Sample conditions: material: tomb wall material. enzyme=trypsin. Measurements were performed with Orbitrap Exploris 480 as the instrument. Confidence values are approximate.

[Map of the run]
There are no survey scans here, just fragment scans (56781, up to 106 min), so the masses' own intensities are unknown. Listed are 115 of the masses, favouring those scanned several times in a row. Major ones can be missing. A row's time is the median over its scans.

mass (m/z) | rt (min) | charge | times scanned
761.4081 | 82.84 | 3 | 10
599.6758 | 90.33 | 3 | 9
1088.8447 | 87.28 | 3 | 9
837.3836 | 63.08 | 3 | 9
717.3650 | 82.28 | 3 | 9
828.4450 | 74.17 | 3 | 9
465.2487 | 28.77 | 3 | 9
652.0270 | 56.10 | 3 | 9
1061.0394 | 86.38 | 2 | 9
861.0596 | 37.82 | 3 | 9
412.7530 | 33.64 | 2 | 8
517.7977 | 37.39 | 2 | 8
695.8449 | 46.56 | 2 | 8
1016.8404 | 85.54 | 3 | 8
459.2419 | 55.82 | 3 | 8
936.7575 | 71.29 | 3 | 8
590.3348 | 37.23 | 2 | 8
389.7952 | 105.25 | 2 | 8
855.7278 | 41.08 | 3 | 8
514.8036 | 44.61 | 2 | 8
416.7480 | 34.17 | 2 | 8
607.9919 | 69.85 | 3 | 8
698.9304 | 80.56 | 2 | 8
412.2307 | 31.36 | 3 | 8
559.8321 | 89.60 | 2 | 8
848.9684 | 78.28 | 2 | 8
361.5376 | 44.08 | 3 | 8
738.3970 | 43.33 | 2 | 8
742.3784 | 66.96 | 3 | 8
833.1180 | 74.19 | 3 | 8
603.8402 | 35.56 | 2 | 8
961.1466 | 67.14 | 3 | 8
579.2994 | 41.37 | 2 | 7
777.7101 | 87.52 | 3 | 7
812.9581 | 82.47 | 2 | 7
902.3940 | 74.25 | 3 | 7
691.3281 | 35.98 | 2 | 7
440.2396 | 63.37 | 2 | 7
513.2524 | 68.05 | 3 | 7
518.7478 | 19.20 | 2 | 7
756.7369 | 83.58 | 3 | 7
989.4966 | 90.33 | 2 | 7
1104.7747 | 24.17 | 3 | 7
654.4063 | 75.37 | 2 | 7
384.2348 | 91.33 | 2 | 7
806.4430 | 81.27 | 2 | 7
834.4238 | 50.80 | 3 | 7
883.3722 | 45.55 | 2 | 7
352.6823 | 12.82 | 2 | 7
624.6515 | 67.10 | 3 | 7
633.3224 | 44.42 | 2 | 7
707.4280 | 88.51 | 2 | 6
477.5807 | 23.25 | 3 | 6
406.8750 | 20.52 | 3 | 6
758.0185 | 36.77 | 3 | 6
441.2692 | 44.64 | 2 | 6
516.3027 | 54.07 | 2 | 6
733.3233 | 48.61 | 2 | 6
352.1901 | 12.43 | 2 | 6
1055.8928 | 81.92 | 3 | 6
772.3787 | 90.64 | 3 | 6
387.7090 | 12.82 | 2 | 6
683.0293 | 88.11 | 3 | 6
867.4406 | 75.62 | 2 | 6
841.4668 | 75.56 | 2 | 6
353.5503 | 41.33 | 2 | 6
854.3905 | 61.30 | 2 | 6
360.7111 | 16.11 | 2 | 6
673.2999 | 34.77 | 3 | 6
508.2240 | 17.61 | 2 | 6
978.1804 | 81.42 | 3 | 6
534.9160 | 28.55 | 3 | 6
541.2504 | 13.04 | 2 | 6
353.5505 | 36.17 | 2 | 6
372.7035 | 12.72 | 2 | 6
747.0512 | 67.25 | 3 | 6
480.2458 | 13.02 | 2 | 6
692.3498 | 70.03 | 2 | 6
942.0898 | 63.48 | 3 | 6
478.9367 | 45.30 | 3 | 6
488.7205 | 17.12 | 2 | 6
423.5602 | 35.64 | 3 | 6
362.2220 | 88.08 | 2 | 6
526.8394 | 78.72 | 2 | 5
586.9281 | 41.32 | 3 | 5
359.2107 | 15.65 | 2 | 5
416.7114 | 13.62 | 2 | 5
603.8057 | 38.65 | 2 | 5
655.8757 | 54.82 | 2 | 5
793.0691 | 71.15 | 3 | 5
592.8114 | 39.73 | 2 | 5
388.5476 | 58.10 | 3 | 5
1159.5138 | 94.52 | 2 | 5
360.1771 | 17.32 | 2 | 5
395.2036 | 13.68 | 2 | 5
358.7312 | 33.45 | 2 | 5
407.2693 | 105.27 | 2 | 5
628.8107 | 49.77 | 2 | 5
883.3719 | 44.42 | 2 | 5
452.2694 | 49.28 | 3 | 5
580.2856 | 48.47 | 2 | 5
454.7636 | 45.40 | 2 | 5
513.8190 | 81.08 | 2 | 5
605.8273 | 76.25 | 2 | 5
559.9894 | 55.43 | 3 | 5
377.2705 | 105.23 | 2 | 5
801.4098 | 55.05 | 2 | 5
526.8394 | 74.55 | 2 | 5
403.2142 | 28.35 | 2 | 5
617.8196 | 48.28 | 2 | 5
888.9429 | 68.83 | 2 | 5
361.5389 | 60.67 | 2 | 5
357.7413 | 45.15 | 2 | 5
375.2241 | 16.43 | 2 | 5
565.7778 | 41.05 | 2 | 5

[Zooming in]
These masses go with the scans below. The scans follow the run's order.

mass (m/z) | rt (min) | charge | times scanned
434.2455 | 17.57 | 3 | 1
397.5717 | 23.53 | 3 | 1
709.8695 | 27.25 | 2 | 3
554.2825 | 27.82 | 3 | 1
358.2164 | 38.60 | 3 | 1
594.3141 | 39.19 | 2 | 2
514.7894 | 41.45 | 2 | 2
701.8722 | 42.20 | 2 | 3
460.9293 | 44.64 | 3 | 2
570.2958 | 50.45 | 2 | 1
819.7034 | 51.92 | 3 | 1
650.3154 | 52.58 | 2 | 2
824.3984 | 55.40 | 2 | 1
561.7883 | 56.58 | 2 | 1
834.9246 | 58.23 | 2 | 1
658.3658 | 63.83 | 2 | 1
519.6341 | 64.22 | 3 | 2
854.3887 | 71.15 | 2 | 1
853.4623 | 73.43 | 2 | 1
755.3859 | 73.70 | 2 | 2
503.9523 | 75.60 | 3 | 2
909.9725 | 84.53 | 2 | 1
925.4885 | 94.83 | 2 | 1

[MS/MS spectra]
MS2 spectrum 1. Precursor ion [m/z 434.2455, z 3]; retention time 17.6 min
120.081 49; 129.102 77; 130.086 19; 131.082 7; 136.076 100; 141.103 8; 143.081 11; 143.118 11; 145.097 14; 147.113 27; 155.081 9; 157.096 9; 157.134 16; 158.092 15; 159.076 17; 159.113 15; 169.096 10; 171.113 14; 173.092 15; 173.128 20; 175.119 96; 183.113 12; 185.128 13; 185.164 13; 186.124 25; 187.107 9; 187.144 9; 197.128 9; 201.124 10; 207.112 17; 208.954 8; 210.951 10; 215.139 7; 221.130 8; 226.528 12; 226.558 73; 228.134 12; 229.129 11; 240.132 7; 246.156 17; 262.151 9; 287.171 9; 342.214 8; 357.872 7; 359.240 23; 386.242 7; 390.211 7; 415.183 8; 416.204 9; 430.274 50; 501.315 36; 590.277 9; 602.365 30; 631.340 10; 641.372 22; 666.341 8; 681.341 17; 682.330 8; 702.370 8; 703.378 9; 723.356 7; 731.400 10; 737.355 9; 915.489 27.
Interpretation: VGKTPSETAALAR (prob. 0.99)
Labelled peaks: 175.119 y1, 129.102 a2, 430.274 y4, 501.315 y5, 602.365 y6, 915.489 y9, 359.240 y3, 246.156 y2, 158.092 y1-NH3, 229.129 y2-NH3, 731.400 y7, 287.171 internal GKT, 157.096 b2, 415.183 internal TPSE, 682.330 b7-NH3, 342.214 y3-NH3, 386.242 b4

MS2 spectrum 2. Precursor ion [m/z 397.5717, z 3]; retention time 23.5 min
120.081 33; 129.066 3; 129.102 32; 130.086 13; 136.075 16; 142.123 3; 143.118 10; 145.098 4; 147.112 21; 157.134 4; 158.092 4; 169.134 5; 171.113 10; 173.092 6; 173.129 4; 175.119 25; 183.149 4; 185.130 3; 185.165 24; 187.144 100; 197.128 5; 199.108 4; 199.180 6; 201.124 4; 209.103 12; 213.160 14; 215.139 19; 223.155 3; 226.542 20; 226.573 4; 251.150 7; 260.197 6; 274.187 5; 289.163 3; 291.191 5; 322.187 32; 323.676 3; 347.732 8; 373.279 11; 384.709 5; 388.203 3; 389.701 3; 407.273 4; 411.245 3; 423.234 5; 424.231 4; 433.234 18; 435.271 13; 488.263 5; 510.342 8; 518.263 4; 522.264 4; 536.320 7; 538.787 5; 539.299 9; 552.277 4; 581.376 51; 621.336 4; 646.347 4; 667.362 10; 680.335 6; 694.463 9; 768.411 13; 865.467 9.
Interpretation: VLIPTQQHVR (prob. 0.99)
Labelled peaks: 175.119 y1, 185.165 a2, 433.234 y7²⁺, 213.160 b2, 768.411 y6, 667.362 y5, 539.299 y4, 865.467 y7, 384.709 y6²⁺, 274.187 y2, 424.231 y7-H2O²⁺, 158.092 y1-NH3, 411.245 y3

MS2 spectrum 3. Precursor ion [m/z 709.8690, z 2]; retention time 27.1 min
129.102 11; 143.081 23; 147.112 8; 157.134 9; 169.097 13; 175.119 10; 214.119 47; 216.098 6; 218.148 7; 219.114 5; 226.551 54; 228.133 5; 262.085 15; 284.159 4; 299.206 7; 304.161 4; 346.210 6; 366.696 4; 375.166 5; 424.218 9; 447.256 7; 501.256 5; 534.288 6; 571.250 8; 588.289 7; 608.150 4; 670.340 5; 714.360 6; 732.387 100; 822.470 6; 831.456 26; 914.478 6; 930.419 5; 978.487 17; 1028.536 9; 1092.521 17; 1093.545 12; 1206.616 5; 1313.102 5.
Interpretation: AAALNM[+15.9949]VPTSTGAAK (prob. 0.99)
Labelled peaks: 732.387 y8, 214.119 b3, 831.456 y9, 143.081 b2, 978.487 y10, 1092.521 y11, 262.085 internal NM[+15.9949], 129.102 y1-H2O, 424.218 b5-NH3, 1028.536 y11-CH4SO, 147.112 y1, 571.250 b6-NH3, 588.289 b6, 447.256 y5, 218.148 y2, 346.210 y4, 534.288 y6, 228.133 internal LN, 366.696 y8²⁺

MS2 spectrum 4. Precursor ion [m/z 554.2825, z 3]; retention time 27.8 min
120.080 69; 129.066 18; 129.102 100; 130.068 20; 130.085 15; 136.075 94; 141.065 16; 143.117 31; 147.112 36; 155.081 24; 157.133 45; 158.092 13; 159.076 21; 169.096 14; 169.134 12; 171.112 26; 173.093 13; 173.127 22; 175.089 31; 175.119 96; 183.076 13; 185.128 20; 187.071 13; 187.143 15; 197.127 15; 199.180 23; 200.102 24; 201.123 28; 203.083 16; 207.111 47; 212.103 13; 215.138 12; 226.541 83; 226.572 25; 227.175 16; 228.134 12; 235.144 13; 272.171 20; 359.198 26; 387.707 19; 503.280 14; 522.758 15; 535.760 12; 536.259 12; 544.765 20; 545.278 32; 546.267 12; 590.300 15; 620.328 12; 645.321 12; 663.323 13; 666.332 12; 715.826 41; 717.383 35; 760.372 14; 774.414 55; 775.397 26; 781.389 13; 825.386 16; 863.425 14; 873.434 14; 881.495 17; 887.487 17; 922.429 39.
Interpretation: MAQQIDSLGPETSKR (prob. 0.99)
Labelled peaks: 175.119 y1, 774.414 y7, 717.383 y6, 545.278 y10²⁺, 175.089 a2, 359.198 y6²⁺, 387.707 y7²⁺, 887.487 y8, 203.083 b2, 158.092 y1-NH3, 620.328 y5

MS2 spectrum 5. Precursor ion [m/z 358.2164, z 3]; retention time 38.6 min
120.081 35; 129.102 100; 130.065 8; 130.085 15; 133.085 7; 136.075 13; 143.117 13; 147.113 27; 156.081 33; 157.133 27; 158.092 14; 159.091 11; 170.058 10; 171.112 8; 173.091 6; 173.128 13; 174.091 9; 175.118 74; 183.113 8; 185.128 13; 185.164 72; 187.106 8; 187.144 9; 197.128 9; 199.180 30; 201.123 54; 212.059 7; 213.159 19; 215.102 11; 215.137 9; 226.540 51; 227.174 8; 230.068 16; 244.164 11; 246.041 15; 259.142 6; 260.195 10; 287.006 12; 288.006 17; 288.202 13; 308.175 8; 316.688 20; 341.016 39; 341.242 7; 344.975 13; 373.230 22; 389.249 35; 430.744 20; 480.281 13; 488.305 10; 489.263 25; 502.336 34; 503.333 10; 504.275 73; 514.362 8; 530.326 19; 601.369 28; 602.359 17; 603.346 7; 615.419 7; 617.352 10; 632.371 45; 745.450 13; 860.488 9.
Interpretation: LVDLKDTIR (prob. 0.99)
Labelled peaks: 175.118 y1, 504.275 y4, 185.164 a2, 632.371 y5, 389.249 y3, 373.230 y6²⁺, 316.688 y5²⁺, 430.744 y7²⁺, 213.159 b2, 158.092 y1-NH3, 480.281 y8²⁺, 288.202 y2, 745.450 y6, 860.488 y7, 308.175 y5-NH3²⁺

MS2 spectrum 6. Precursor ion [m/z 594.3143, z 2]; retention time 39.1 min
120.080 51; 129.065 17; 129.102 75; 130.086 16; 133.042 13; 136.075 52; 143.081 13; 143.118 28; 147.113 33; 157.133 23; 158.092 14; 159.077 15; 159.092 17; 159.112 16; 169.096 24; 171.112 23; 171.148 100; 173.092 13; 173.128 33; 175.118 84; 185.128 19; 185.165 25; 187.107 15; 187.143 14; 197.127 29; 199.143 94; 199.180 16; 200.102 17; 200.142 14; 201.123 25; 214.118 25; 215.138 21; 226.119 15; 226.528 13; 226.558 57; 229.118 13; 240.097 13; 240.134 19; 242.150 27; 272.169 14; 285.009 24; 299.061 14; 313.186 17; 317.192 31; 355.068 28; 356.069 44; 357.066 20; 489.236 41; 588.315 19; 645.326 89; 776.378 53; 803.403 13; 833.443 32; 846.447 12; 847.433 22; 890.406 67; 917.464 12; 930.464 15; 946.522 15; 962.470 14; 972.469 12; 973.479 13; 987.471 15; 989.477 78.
Interpretation: VVVNMGVGDAAR (prob. 0.99)
Labelled peaks: 171.148 a2, 199.143 b2, 645.326 y7, 175.118 y1, 989.477 y10, 890.406 y9, 776.378 y8, 489.236 y5, 317.192 y3, 214.118 internal GVG, 588.315 y6, 313.186 internal VVN, 158.092 y1-NH3

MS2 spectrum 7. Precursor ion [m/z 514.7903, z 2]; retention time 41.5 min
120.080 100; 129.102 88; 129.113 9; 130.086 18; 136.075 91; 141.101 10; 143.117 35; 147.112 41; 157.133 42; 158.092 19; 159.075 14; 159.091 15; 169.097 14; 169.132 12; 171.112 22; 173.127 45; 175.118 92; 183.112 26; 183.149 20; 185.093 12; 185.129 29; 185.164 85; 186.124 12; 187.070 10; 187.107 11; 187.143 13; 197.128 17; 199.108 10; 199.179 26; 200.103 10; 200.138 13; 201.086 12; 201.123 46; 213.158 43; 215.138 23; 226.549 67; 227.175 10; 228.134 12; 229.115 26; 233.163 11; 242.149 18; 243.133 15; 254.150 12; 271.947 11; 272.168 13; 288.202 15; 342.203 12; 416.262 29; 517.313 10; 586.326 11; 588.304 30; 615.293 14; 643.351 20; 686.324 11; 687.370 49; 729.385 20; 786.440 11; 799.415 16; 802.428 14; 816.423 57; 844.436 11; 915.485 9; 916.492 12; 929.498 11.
Interpretation: VLEVGDGIAR (prob. 0.90)
Labelled peaks: 175.118 y1, 185.164 a2, 816.423 y8, 687.370 y7, 213.158 b2, 588.304 y6, 416.262 y4, 158.092 y1-NH3, 242.149 internal GIA, 342.203 b3, 929.498 y9, 129.113 imm(R)

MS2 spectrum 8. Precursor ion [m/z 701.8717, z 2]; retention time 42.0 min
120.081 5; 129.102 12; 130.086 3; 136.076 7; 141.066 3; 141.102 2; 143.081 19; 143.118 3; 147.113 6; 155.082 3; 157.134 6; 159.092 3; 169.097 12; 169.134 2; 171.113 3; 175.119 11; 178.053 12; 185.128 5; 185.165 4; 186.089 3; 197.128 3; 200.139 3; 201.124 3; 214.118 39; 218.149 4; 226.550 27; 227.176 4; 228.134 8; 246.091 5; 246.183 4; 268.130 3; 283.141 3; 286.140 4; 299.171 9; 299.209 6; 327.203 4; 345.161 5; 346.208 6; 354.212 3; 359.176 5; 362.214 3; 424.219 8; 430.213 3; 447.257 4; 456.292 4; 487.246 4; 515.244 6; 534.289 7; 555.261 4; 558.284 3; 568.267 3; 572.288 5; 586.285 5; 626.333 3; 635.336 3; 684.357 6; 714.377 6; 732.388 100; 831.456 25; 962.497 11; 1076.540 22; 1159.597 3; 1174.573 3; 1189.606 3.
Compared with scan 3, the neutral mass is about 15.99 Da lighter. Shared peaks include scan 3's b3, y1, y2, y4, y5, y6, y8 and y9. Moved by the same mass: scan 3's b6 to 572.288, y10 to 962.497, y11 to 1076.540.
Interpretation: AAALNMVPTSTGAAK (prob. 0.99)
Labelled peaks: 732.388 y8, 214.118 b3, 831.456 y9, 1076.540 y11, 143.081 b2, 129.102 y1-H2O, 962.497 y10, 299.171 internal ALN, 228.134 internal LN, 424.219 b5-NH3, 534.289 y6, 515.244 internal PTSTGA, 147.113 y1, 714.377 y8-H2O, 157.134 internal AL-CO, 346.208 y4, 299.209 a4, 185.128 internal AL, 345.161 internal NMV, 572.288 b6, 359.176 internal LNM, 246.091 internal NM, 218.149 y2, 447.257 y5, 555.261 b6-NH3, 327.203 b4, 286.140 internal PTS, 201.124 y2-NH3, 268.130 internal PTS-H2O, 130.086 y1-NH3, 635.336 y7, 430.213 internal ALNM, 200.139 y2-H2O, 197.128 internal VP, 169.134 internal VP-CO

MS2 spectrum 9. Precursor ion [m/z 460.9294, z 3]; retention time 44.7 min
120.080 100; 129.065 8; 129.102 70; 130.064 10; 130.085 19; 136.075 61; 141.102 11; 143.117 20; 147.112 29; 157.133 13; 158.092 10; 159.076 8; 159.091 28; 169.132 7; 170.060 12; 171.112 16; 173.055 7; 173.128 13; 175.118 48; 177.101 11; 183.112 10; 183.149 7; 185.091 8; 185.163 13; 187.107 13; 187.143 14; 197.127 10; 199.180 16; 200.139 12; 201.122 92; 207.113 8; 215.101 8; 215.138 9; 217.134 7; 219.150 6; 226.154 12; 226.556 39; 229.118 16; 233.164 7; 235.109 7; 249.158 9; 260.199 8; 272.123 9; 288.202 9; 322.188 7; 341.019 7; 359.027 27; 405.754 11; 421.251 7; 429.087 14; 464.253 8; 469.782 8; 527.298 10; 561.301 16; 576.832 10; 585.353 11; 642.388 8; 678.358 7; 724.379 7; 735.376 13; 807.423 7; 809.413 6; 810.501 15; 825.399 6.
Interpretation: DLVDGAPKPVLEK (prob. 0.99)
Labelled peaks: 201.122 a2, 129.102 y1-H2O, 147.112 y1, 130.085 y1-NH3, 229.118 b2, 810.501 y7, 585.353 y5, 405.754 y7²⁺, 527.298 y10²⁺, 576.832 y11²⁺, 272.123 internal VDG, 469.782 y9²⁺

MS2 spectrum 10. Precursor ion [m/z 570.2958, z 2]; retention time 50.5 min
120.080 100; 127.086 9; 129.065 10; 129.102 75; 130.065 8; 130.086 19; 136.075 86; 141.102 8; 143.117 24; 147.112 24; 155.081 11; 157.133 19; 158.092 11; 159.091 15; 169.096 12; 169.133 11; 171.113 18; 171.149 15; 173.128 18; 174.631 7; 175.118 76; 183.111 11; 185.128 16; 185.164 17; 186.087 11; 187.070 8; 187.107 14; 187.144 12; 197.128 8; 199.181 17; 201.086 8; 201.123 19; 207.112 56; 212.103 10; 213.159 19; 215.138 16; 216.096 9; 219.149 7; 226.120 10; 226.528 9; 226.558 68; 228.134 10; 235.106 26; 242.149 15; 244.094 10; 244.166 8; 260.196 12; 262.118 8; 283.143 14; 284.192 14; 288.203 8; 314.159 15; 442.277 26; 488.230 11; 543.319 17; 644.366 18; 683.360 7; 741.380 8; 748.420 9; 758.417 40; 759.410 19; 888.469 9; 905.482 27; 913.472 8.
Interpretation: AYFNTTPLGR (prob. 0.99)
Labelled peaks: 120.080 imm(F), 136.075 imm(Y), 175.118 y1, 207.112 a2, 758.417 y7, 905.482 y8, 442.277 y4, 235.106 b2, 644.366 y6, 543.319 y5, 158.092 y1-NH3, 888.469 y8-NH3, 741.380 y7-NH3

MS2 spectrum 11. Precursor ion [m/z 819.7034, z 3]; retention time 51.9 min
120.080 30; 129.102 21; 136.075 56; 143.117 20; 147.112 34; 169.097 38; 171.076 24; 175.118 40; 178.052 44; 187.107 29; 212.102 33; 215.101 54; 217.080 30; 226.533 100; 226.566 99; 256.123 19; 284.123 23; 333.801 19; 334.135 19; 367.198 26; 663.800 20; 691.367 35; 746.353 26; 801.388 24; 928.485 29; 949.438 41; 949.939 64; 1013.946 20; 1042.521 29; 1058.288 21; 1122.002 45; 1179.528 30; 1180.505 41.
Interpretation: VDSEEGYWNTGRDEQPNLGYK (prob. 0.90)
Labelled peaks: 949.939 y16²⁺ 13C, 136.075 imm(Y), 215.101 b2, 1122.002 y19²⁺, 949.438 y16²⁺, 691.367 y6, 147.112 y1, 1179.528 y20²⁺, 187.107 a2, 367.198 y3, 746.353 y13²⁺, 284.123 b3-H2O, 129.102 y1-H2O, 1013.946 y17²⁺

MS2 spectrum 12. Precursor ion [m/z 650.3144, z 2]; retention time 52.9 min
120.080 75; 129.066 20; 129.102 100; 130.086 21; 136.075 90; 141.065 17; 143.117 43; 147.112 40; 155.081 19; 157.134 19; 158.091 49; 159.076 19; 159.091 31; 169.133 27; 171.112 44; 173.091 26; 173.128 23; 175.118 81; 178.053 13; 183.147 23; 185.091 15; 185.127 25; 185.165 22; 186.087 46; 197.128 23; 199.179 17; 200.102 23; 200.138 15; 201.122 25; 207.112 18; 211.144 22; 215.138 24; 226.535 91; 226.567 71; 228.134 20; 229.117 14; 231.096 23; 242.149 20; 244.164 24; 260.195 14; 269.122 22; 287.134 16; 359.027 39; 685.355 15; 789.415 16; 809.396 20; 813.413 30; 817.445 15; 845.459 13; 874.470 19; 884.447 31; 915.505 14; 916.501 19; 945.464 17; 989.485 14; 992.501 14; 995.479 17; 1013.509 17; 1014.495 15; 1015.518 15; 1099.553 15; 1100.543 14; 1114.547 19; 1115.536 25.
Interpretation: NATEAGAYDFIK (prob. 0.99)
Labelled peaks: 129.102 y1-H2O, 136.075 imm(Y), 120.080 imm(F), 158.091 a2, 186.087 b2, 147.112 y1, 884.447 y8, 813.413 y7, 200.102 internal AGA, 269.122 b3-H2O, 130.086 y1-NH3, 1114.547 y10, 995.479 y9-H2O, 287.134 b3, 685.355 y5, 260.195 y2

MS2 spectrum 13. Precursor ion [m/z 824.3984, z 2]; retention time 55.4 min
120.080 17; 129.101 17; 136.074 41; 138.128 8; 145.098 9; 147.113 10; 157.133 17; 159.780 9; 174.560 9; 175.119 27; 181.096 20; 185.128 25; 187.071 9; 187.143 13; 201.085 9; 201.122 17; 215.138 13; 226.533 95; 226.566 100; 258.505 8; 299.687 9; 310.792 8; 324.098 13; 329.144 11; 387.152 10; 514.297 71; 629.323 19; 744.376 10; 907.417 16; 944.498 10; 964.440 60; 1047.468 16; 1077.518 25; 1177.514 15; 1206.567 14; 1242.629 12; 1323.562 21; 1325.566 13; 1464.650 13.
Interpretation: IAAGEELGYDDPEIR (prob. 0.99)
Labelled peaks: 514.297 y4, 964.440 y8, 136.074 imm(Y), 175.119 y1, 1077.518 y9, 185.128 b2, 629.323 y5, 157.133 a2, 907.417 y7, 1206.567 y10, 329.144 internal AAGE, 387.152 internal AGEE

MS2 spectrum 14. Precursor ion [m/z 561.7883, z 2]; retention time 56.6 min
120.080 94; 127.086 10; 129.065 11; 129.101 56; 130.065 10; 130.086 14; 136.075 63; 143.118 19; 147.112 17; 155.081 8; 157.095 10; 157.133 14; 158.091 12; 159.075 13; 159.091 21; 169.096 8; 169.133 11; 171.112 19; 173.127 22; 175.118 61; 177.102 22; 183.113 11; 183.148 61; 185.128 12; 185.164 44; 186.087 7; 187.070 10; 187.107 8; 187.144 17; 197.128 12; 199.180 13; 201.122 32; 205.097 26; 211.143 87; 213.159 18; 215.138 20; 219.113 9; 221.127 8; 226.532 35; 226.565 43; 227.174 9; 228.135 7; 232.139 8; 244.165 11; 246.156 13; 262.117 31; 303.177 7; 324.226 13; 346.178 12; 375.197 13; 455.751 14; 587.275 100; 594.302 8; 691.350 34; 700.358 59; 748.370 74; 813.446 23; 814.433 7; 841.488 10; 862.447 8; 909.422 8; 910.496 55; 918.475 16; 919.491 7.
Interpretation: GFGLGPSFQGR (prob. 0.99)
Labelled peaks: 120.080 imm(F), 748.370 y7, 175.118 y1, 691.350 y6, 262.117 b3, 205.097 b2, 177.102 a2, 918.475 y9, 375.197 b4, 158.091 y1-NH3, 346.178 y6²⁺, 594.302 y5, 232.139 y2, 228.135 internal GLG

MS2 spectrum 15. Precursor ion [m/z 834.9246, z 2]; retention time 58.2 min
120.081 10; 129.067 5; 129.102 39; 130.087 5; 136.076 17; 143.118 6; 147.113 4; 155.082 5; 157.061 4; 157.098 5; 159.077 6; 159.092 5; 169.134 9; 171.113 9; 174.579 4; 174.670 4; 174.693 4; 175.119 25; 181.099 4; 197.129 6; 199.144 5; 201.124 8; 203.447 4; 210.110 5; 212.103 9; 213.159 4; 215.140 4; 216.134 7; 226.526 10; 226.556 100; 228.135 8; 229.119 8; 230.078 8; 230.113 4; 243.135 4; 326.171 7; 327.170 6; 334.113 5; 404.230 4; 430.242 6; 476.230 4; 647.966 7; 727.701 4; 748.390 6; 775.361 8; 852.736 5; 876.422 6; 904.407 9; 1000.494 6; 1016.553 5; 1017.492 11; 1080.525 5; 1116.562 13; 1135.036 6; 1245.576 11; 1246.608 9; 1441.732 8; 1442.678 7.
Interpretation: GVAPVEVIETEDSAPR (prob. 0.99)
Labelled peaks: 129.102 a2, 175.119 y1, 1116.562 y10, 1017.492 y9, 904.407 y8, 228.135 b3, 1441.732 y13, 775.361 y7, 326.171 internal PVE, 430.242 y4, 157.098 b2

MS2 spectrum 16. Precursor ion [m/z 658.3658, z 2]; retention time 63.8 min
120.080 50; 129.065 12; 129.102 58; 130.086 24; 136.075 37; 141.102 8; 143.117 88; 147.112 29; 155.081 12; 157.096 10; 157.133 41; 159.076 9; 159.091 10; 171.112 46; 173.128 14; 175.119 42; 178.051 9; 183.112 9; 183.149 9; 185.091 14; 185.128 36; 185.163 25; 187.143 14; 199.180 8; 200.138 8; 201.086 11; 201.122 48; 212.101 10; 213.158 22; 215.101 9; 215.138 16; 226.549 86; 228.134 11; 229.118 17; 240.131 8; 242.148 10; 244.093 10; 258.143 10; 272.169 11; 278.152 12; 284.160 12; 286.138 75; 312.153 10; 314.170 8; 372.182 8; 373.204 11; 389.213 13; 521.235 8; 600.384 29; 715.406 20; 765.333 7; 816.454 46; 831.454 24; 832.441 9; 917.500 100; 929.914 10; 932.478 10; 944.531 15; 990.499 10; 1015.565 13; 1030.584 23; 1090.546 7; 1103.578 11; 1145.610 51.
Interpretation: AVDITTDLNVVR (prob. 0.99)
Labelled peaks: 917.500 y8, 143.117 a2, 286.138 b3, 1145.610 y10, 816.454 y7, 171.112 b2, 175.119 y1, 600.384 y5, 1030.584 y9, 715.406 y6, 258.143 a3

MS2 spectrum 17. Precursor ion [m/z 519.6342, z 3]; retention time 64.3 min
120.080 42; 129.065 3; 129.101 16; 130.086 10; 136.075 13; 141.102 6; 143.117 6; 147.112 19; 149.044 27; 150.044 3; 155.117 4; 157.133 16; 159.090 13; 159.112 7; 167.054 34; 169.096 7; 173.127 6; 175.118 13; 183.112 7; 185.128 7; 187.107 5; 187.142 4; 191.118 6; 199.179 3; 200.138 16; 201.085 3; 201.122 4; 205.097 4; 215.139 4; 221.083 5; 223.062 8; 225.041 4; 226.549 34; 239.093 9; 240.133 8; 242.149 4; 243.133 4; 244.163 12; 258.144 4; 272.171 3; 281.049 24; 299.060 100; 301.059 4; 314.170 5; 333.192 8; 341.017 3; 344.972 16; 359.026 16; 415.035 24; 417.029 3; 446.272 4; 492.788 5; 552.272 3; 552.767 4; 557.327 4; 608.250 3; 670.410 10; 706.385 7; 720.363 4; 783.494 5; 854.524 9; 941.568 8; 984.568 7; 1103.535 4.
Interpretation: ISGSLGSRILPATQR via the M+1 peak (prob. 0.30) / anything else (prob. 0.70)
Labelled peaks: 175.118 y1, 240.133 b3-H2O, 183.112 b2-H2O, 173.127 a2, 492.788 b10²⁺, 201.122 b2, 258.144 b3

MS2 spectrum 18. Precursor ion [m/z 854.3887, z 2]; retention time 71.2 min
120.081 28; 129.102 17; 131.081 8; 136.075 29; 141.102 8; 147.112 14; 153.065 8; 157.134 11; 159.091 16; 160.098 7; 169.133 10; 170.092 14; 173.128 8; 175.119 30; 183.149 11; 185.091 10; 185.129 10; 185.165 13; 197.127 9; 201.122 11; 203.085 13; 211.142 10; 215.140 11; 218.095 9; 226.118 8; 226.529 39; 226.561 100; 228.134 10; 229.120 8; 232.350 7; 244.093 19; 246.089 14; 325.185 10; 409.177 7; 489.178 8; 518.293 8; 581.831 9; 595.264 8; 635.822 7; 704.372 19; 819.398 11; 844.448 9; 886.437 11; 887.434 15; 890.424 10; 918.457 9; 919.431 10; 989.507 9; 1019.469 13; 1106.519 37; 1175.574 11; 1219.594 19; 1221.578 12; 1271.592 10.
Interpretation: NMNELSEADWETLR (prob. 0.99)
Labelled peaks: 1106.519 y9, 175.119 y1, 704.372 y5, 1219.594 y10, 159.091 imm(W), 246.089 b2, 1019.469 y8, 819.398 y6, 890.424 y7, 218.095 a2, 518.293 y4, 489.178 b4

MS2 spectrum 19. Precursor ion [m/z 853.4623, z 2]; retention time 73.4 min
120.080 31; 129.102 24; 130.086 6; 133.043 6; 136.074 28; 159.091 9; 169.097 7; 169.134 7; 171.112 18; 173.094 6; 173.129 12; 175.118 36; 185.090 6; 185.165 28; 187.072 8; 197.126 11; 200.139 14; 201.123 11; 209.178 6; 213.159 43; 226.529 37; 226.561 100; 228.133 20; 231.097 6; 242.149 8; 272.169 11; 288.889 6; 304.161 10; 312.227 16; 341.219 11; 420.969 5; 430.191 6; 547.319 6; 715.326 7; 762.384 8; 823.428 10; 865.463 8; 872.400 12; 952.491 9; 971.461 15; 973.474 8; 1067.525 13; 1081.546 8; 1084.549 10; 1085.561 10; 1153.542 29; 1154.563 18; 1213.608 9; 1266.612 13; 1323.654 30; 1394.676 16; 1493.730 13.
Interpretation: VIVAGLSNEEFASTLR (prob. 0.99)
Labelled peaks: 213.159 b2, 175.118 y1, 120.080 imm(F), 1323.654 y12, 1153.542 y10, 185.165 a2, 228.133 internal VAG, 312.227 b3, 1394.676 y13, 1266.612 y11, 1493.730 y14, 341.219 internal IVAG, 823.428 y7, 1213.608 b12-NH3, 242.149 internal AGL, 865.463 b9-H2O, 547.319 y5

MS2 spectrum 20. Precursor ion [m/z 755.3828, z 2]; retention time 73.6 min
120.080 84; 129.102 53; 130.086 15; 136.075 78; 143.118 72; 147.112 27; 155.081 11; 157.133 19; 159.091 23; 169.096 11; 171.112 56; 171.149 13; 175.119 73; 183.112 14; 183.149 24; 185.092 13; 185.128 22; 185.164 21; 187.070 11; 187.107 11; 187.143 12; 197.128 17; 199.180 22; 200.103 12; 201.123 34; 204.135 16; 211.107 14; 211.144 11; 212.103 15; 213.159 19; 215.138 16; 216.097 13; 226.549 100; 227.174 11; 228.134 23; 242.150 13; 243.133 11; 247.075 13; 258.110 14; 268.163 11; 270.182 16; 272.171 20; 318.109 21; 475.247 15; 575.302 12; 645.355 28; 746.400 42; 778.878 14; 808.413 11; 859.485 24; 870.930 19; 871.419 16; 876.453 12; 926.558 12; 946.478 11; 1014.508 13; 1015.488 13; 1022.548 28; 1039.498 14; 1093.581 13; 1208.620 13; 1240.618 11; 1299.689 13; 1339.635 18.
Interpretation: AVMDAYLTGLEQAK (prob. 0.99)
Labelled peaks: 136.075 imm(Y), 143.118 a2, 171.112 b2, 129.102 y1-H2O, 746.400 y7, 201.123 y2-NH3, 1022.548 y9, 645.355 y6, 147.112 y1, 859.485 y8, 318.109 internal MDA, 1339.635 y12, 475.247 y4, 130.086 y1-NH3, 1208.620 y11, 1093.581 y10

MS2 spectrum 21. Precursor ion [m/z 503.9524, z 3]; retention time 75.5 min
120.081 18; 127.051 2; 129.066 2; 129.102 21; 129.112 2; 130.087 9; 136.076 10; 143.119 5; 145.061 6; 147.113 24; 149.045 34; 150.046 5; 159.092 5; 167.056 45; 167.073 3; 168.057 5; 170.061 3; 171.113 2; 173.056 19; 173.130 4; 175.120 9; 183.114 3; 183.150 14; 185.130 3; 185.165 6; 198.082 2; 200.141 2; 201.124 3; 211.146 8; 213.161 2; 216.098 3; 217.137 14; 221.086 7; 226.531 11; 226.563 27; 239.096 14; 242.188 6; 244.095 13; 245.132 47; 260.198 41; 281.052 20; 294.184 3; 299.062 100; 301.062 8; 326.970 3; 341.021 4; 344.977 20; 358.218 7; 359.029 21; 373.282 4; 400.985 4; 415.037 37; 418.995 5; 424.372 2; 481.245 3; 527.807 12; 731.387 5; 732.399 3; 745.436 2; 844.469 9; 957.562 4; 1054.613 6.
Interpretation: DGAVLPILHLNGYK (prob. 0.99)
Labelled peaks: 147.113 y1, 129.102 y1-H2O, 173.056 b2, 244.095 b3, 527.807 y9²⁺, 136.076 imm(Y), 844.469 y7, 130.087 y1-NH3, 145.061 a2, 1054.613 y9, 731.387 y6, 957.562 y8, 216.098 a3, 481.245 y4

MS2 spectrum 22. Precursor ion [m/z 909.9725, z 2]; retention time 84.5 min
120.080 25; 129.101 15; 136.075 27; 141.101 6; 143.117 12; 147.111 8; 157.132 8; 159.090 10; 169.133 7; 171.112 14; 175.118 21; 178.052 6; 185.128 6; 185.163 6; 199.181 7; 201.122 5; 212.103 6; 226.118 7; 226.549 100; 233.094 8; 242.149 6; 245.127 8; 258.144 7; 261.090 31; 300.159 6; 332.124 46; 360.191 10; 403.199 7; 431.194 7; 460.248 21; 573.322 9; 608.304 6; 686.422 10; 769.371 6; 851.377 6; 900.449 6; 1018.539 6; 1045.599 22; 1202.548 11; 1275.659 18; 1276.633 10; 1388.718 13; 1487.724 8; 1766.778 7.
Interpretation: MEAVLDDPYILINQGK (prob. 0.90)
Labelled peaks: 332.124 b3, 261.090 b2, 136.075 imm(Y), 1045.599 y9, 1275.659 y11, 129.101 y1-H2O, 1388.718 y12, 233.094 a2, 147.111 y1, 1487.724 b13, 403.199 a4, 431.194 b4

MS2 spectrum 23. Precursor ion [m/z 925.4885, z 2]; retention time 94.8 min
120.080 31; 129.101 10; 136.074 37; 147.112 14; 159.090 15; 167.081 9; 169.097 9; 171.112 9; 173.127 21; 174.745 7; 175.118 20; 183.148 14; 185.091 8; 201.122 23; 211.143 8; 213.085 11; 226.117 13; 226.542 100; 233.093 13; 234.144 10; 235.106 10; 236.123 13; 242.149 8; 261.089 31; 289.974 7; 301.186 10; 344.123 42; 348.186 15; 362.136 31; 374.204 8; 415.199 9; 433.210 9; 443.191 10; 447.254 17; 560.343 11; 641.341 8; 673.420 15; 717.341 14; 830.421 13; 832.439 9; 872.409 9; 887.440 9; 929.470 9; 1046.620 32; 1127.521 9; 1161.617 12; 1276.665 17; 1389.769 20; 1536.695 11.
Interpretation: METVLDDPYILIVNSK (prob. 0.99)
Labelled peaks: 344.123 b3-H2O, 136.074 imm(Y), 1046.620 y9, 261.089 b2, 362.136 b3, 1389.769 y12, 1276.665 y11, 447.254 y4, 673.420 y6, 348.186 y3, 147.112 y1, 233.093 a2, 560.343 y5, 234.144 y2, 443.191 b4-H2O, 129.101 y1-H2O, 374.204 internal PYI

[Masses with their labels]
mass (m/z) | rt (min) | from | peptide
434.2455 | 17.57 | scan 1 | VGKTPSETAALAR
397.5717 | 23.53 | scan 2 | VLIPTQQHVR
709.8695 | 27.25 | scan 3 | AAALNM[+15.9949]VPTSTGAAK
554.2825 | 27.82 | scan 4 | MAQQIDSLGPETSKR
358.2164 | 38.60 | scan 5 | LVDLKDTIR
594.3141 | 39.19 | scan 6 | VVVNMGVGDAAR
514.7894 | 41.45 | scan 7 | VLEVGDGIAR
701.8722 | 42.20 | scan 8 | AAALNMVPTSTGAAK
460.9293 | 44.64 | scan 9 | DLVDGAPKPVLEK
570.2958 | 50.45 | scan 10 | AYFNTTPLGR
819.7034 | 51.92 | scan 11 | VDSEEGYWNTGRDEQPNLGYK
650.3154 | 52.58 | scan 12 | NATEAGAYDFIK
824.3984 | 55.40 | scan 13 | IAAGEELGYDDPEIR
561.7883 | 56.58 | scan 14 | GFGLGPSFQGR
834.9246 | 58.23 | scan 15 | GVAPVEVIETEDSAPR
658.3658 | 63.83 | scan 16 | AVDITTDLNVVR
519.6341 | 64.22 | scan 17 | ISGSLGSRILPATQR via the M+1 peak (only a guess)
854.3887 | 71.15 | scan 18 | NMNELSEADWETLR
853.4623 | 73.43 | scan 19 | VIVAGLSNEEFASTLR
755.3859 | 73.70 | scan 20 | AVMDAYLTGLEQAK
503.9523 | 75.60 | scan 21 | DGAVLPILHLNGYK
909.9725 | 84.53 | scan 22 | MEAVLDDPYILINQGK
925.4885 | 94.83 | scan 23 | METVLDDPYILIVNSK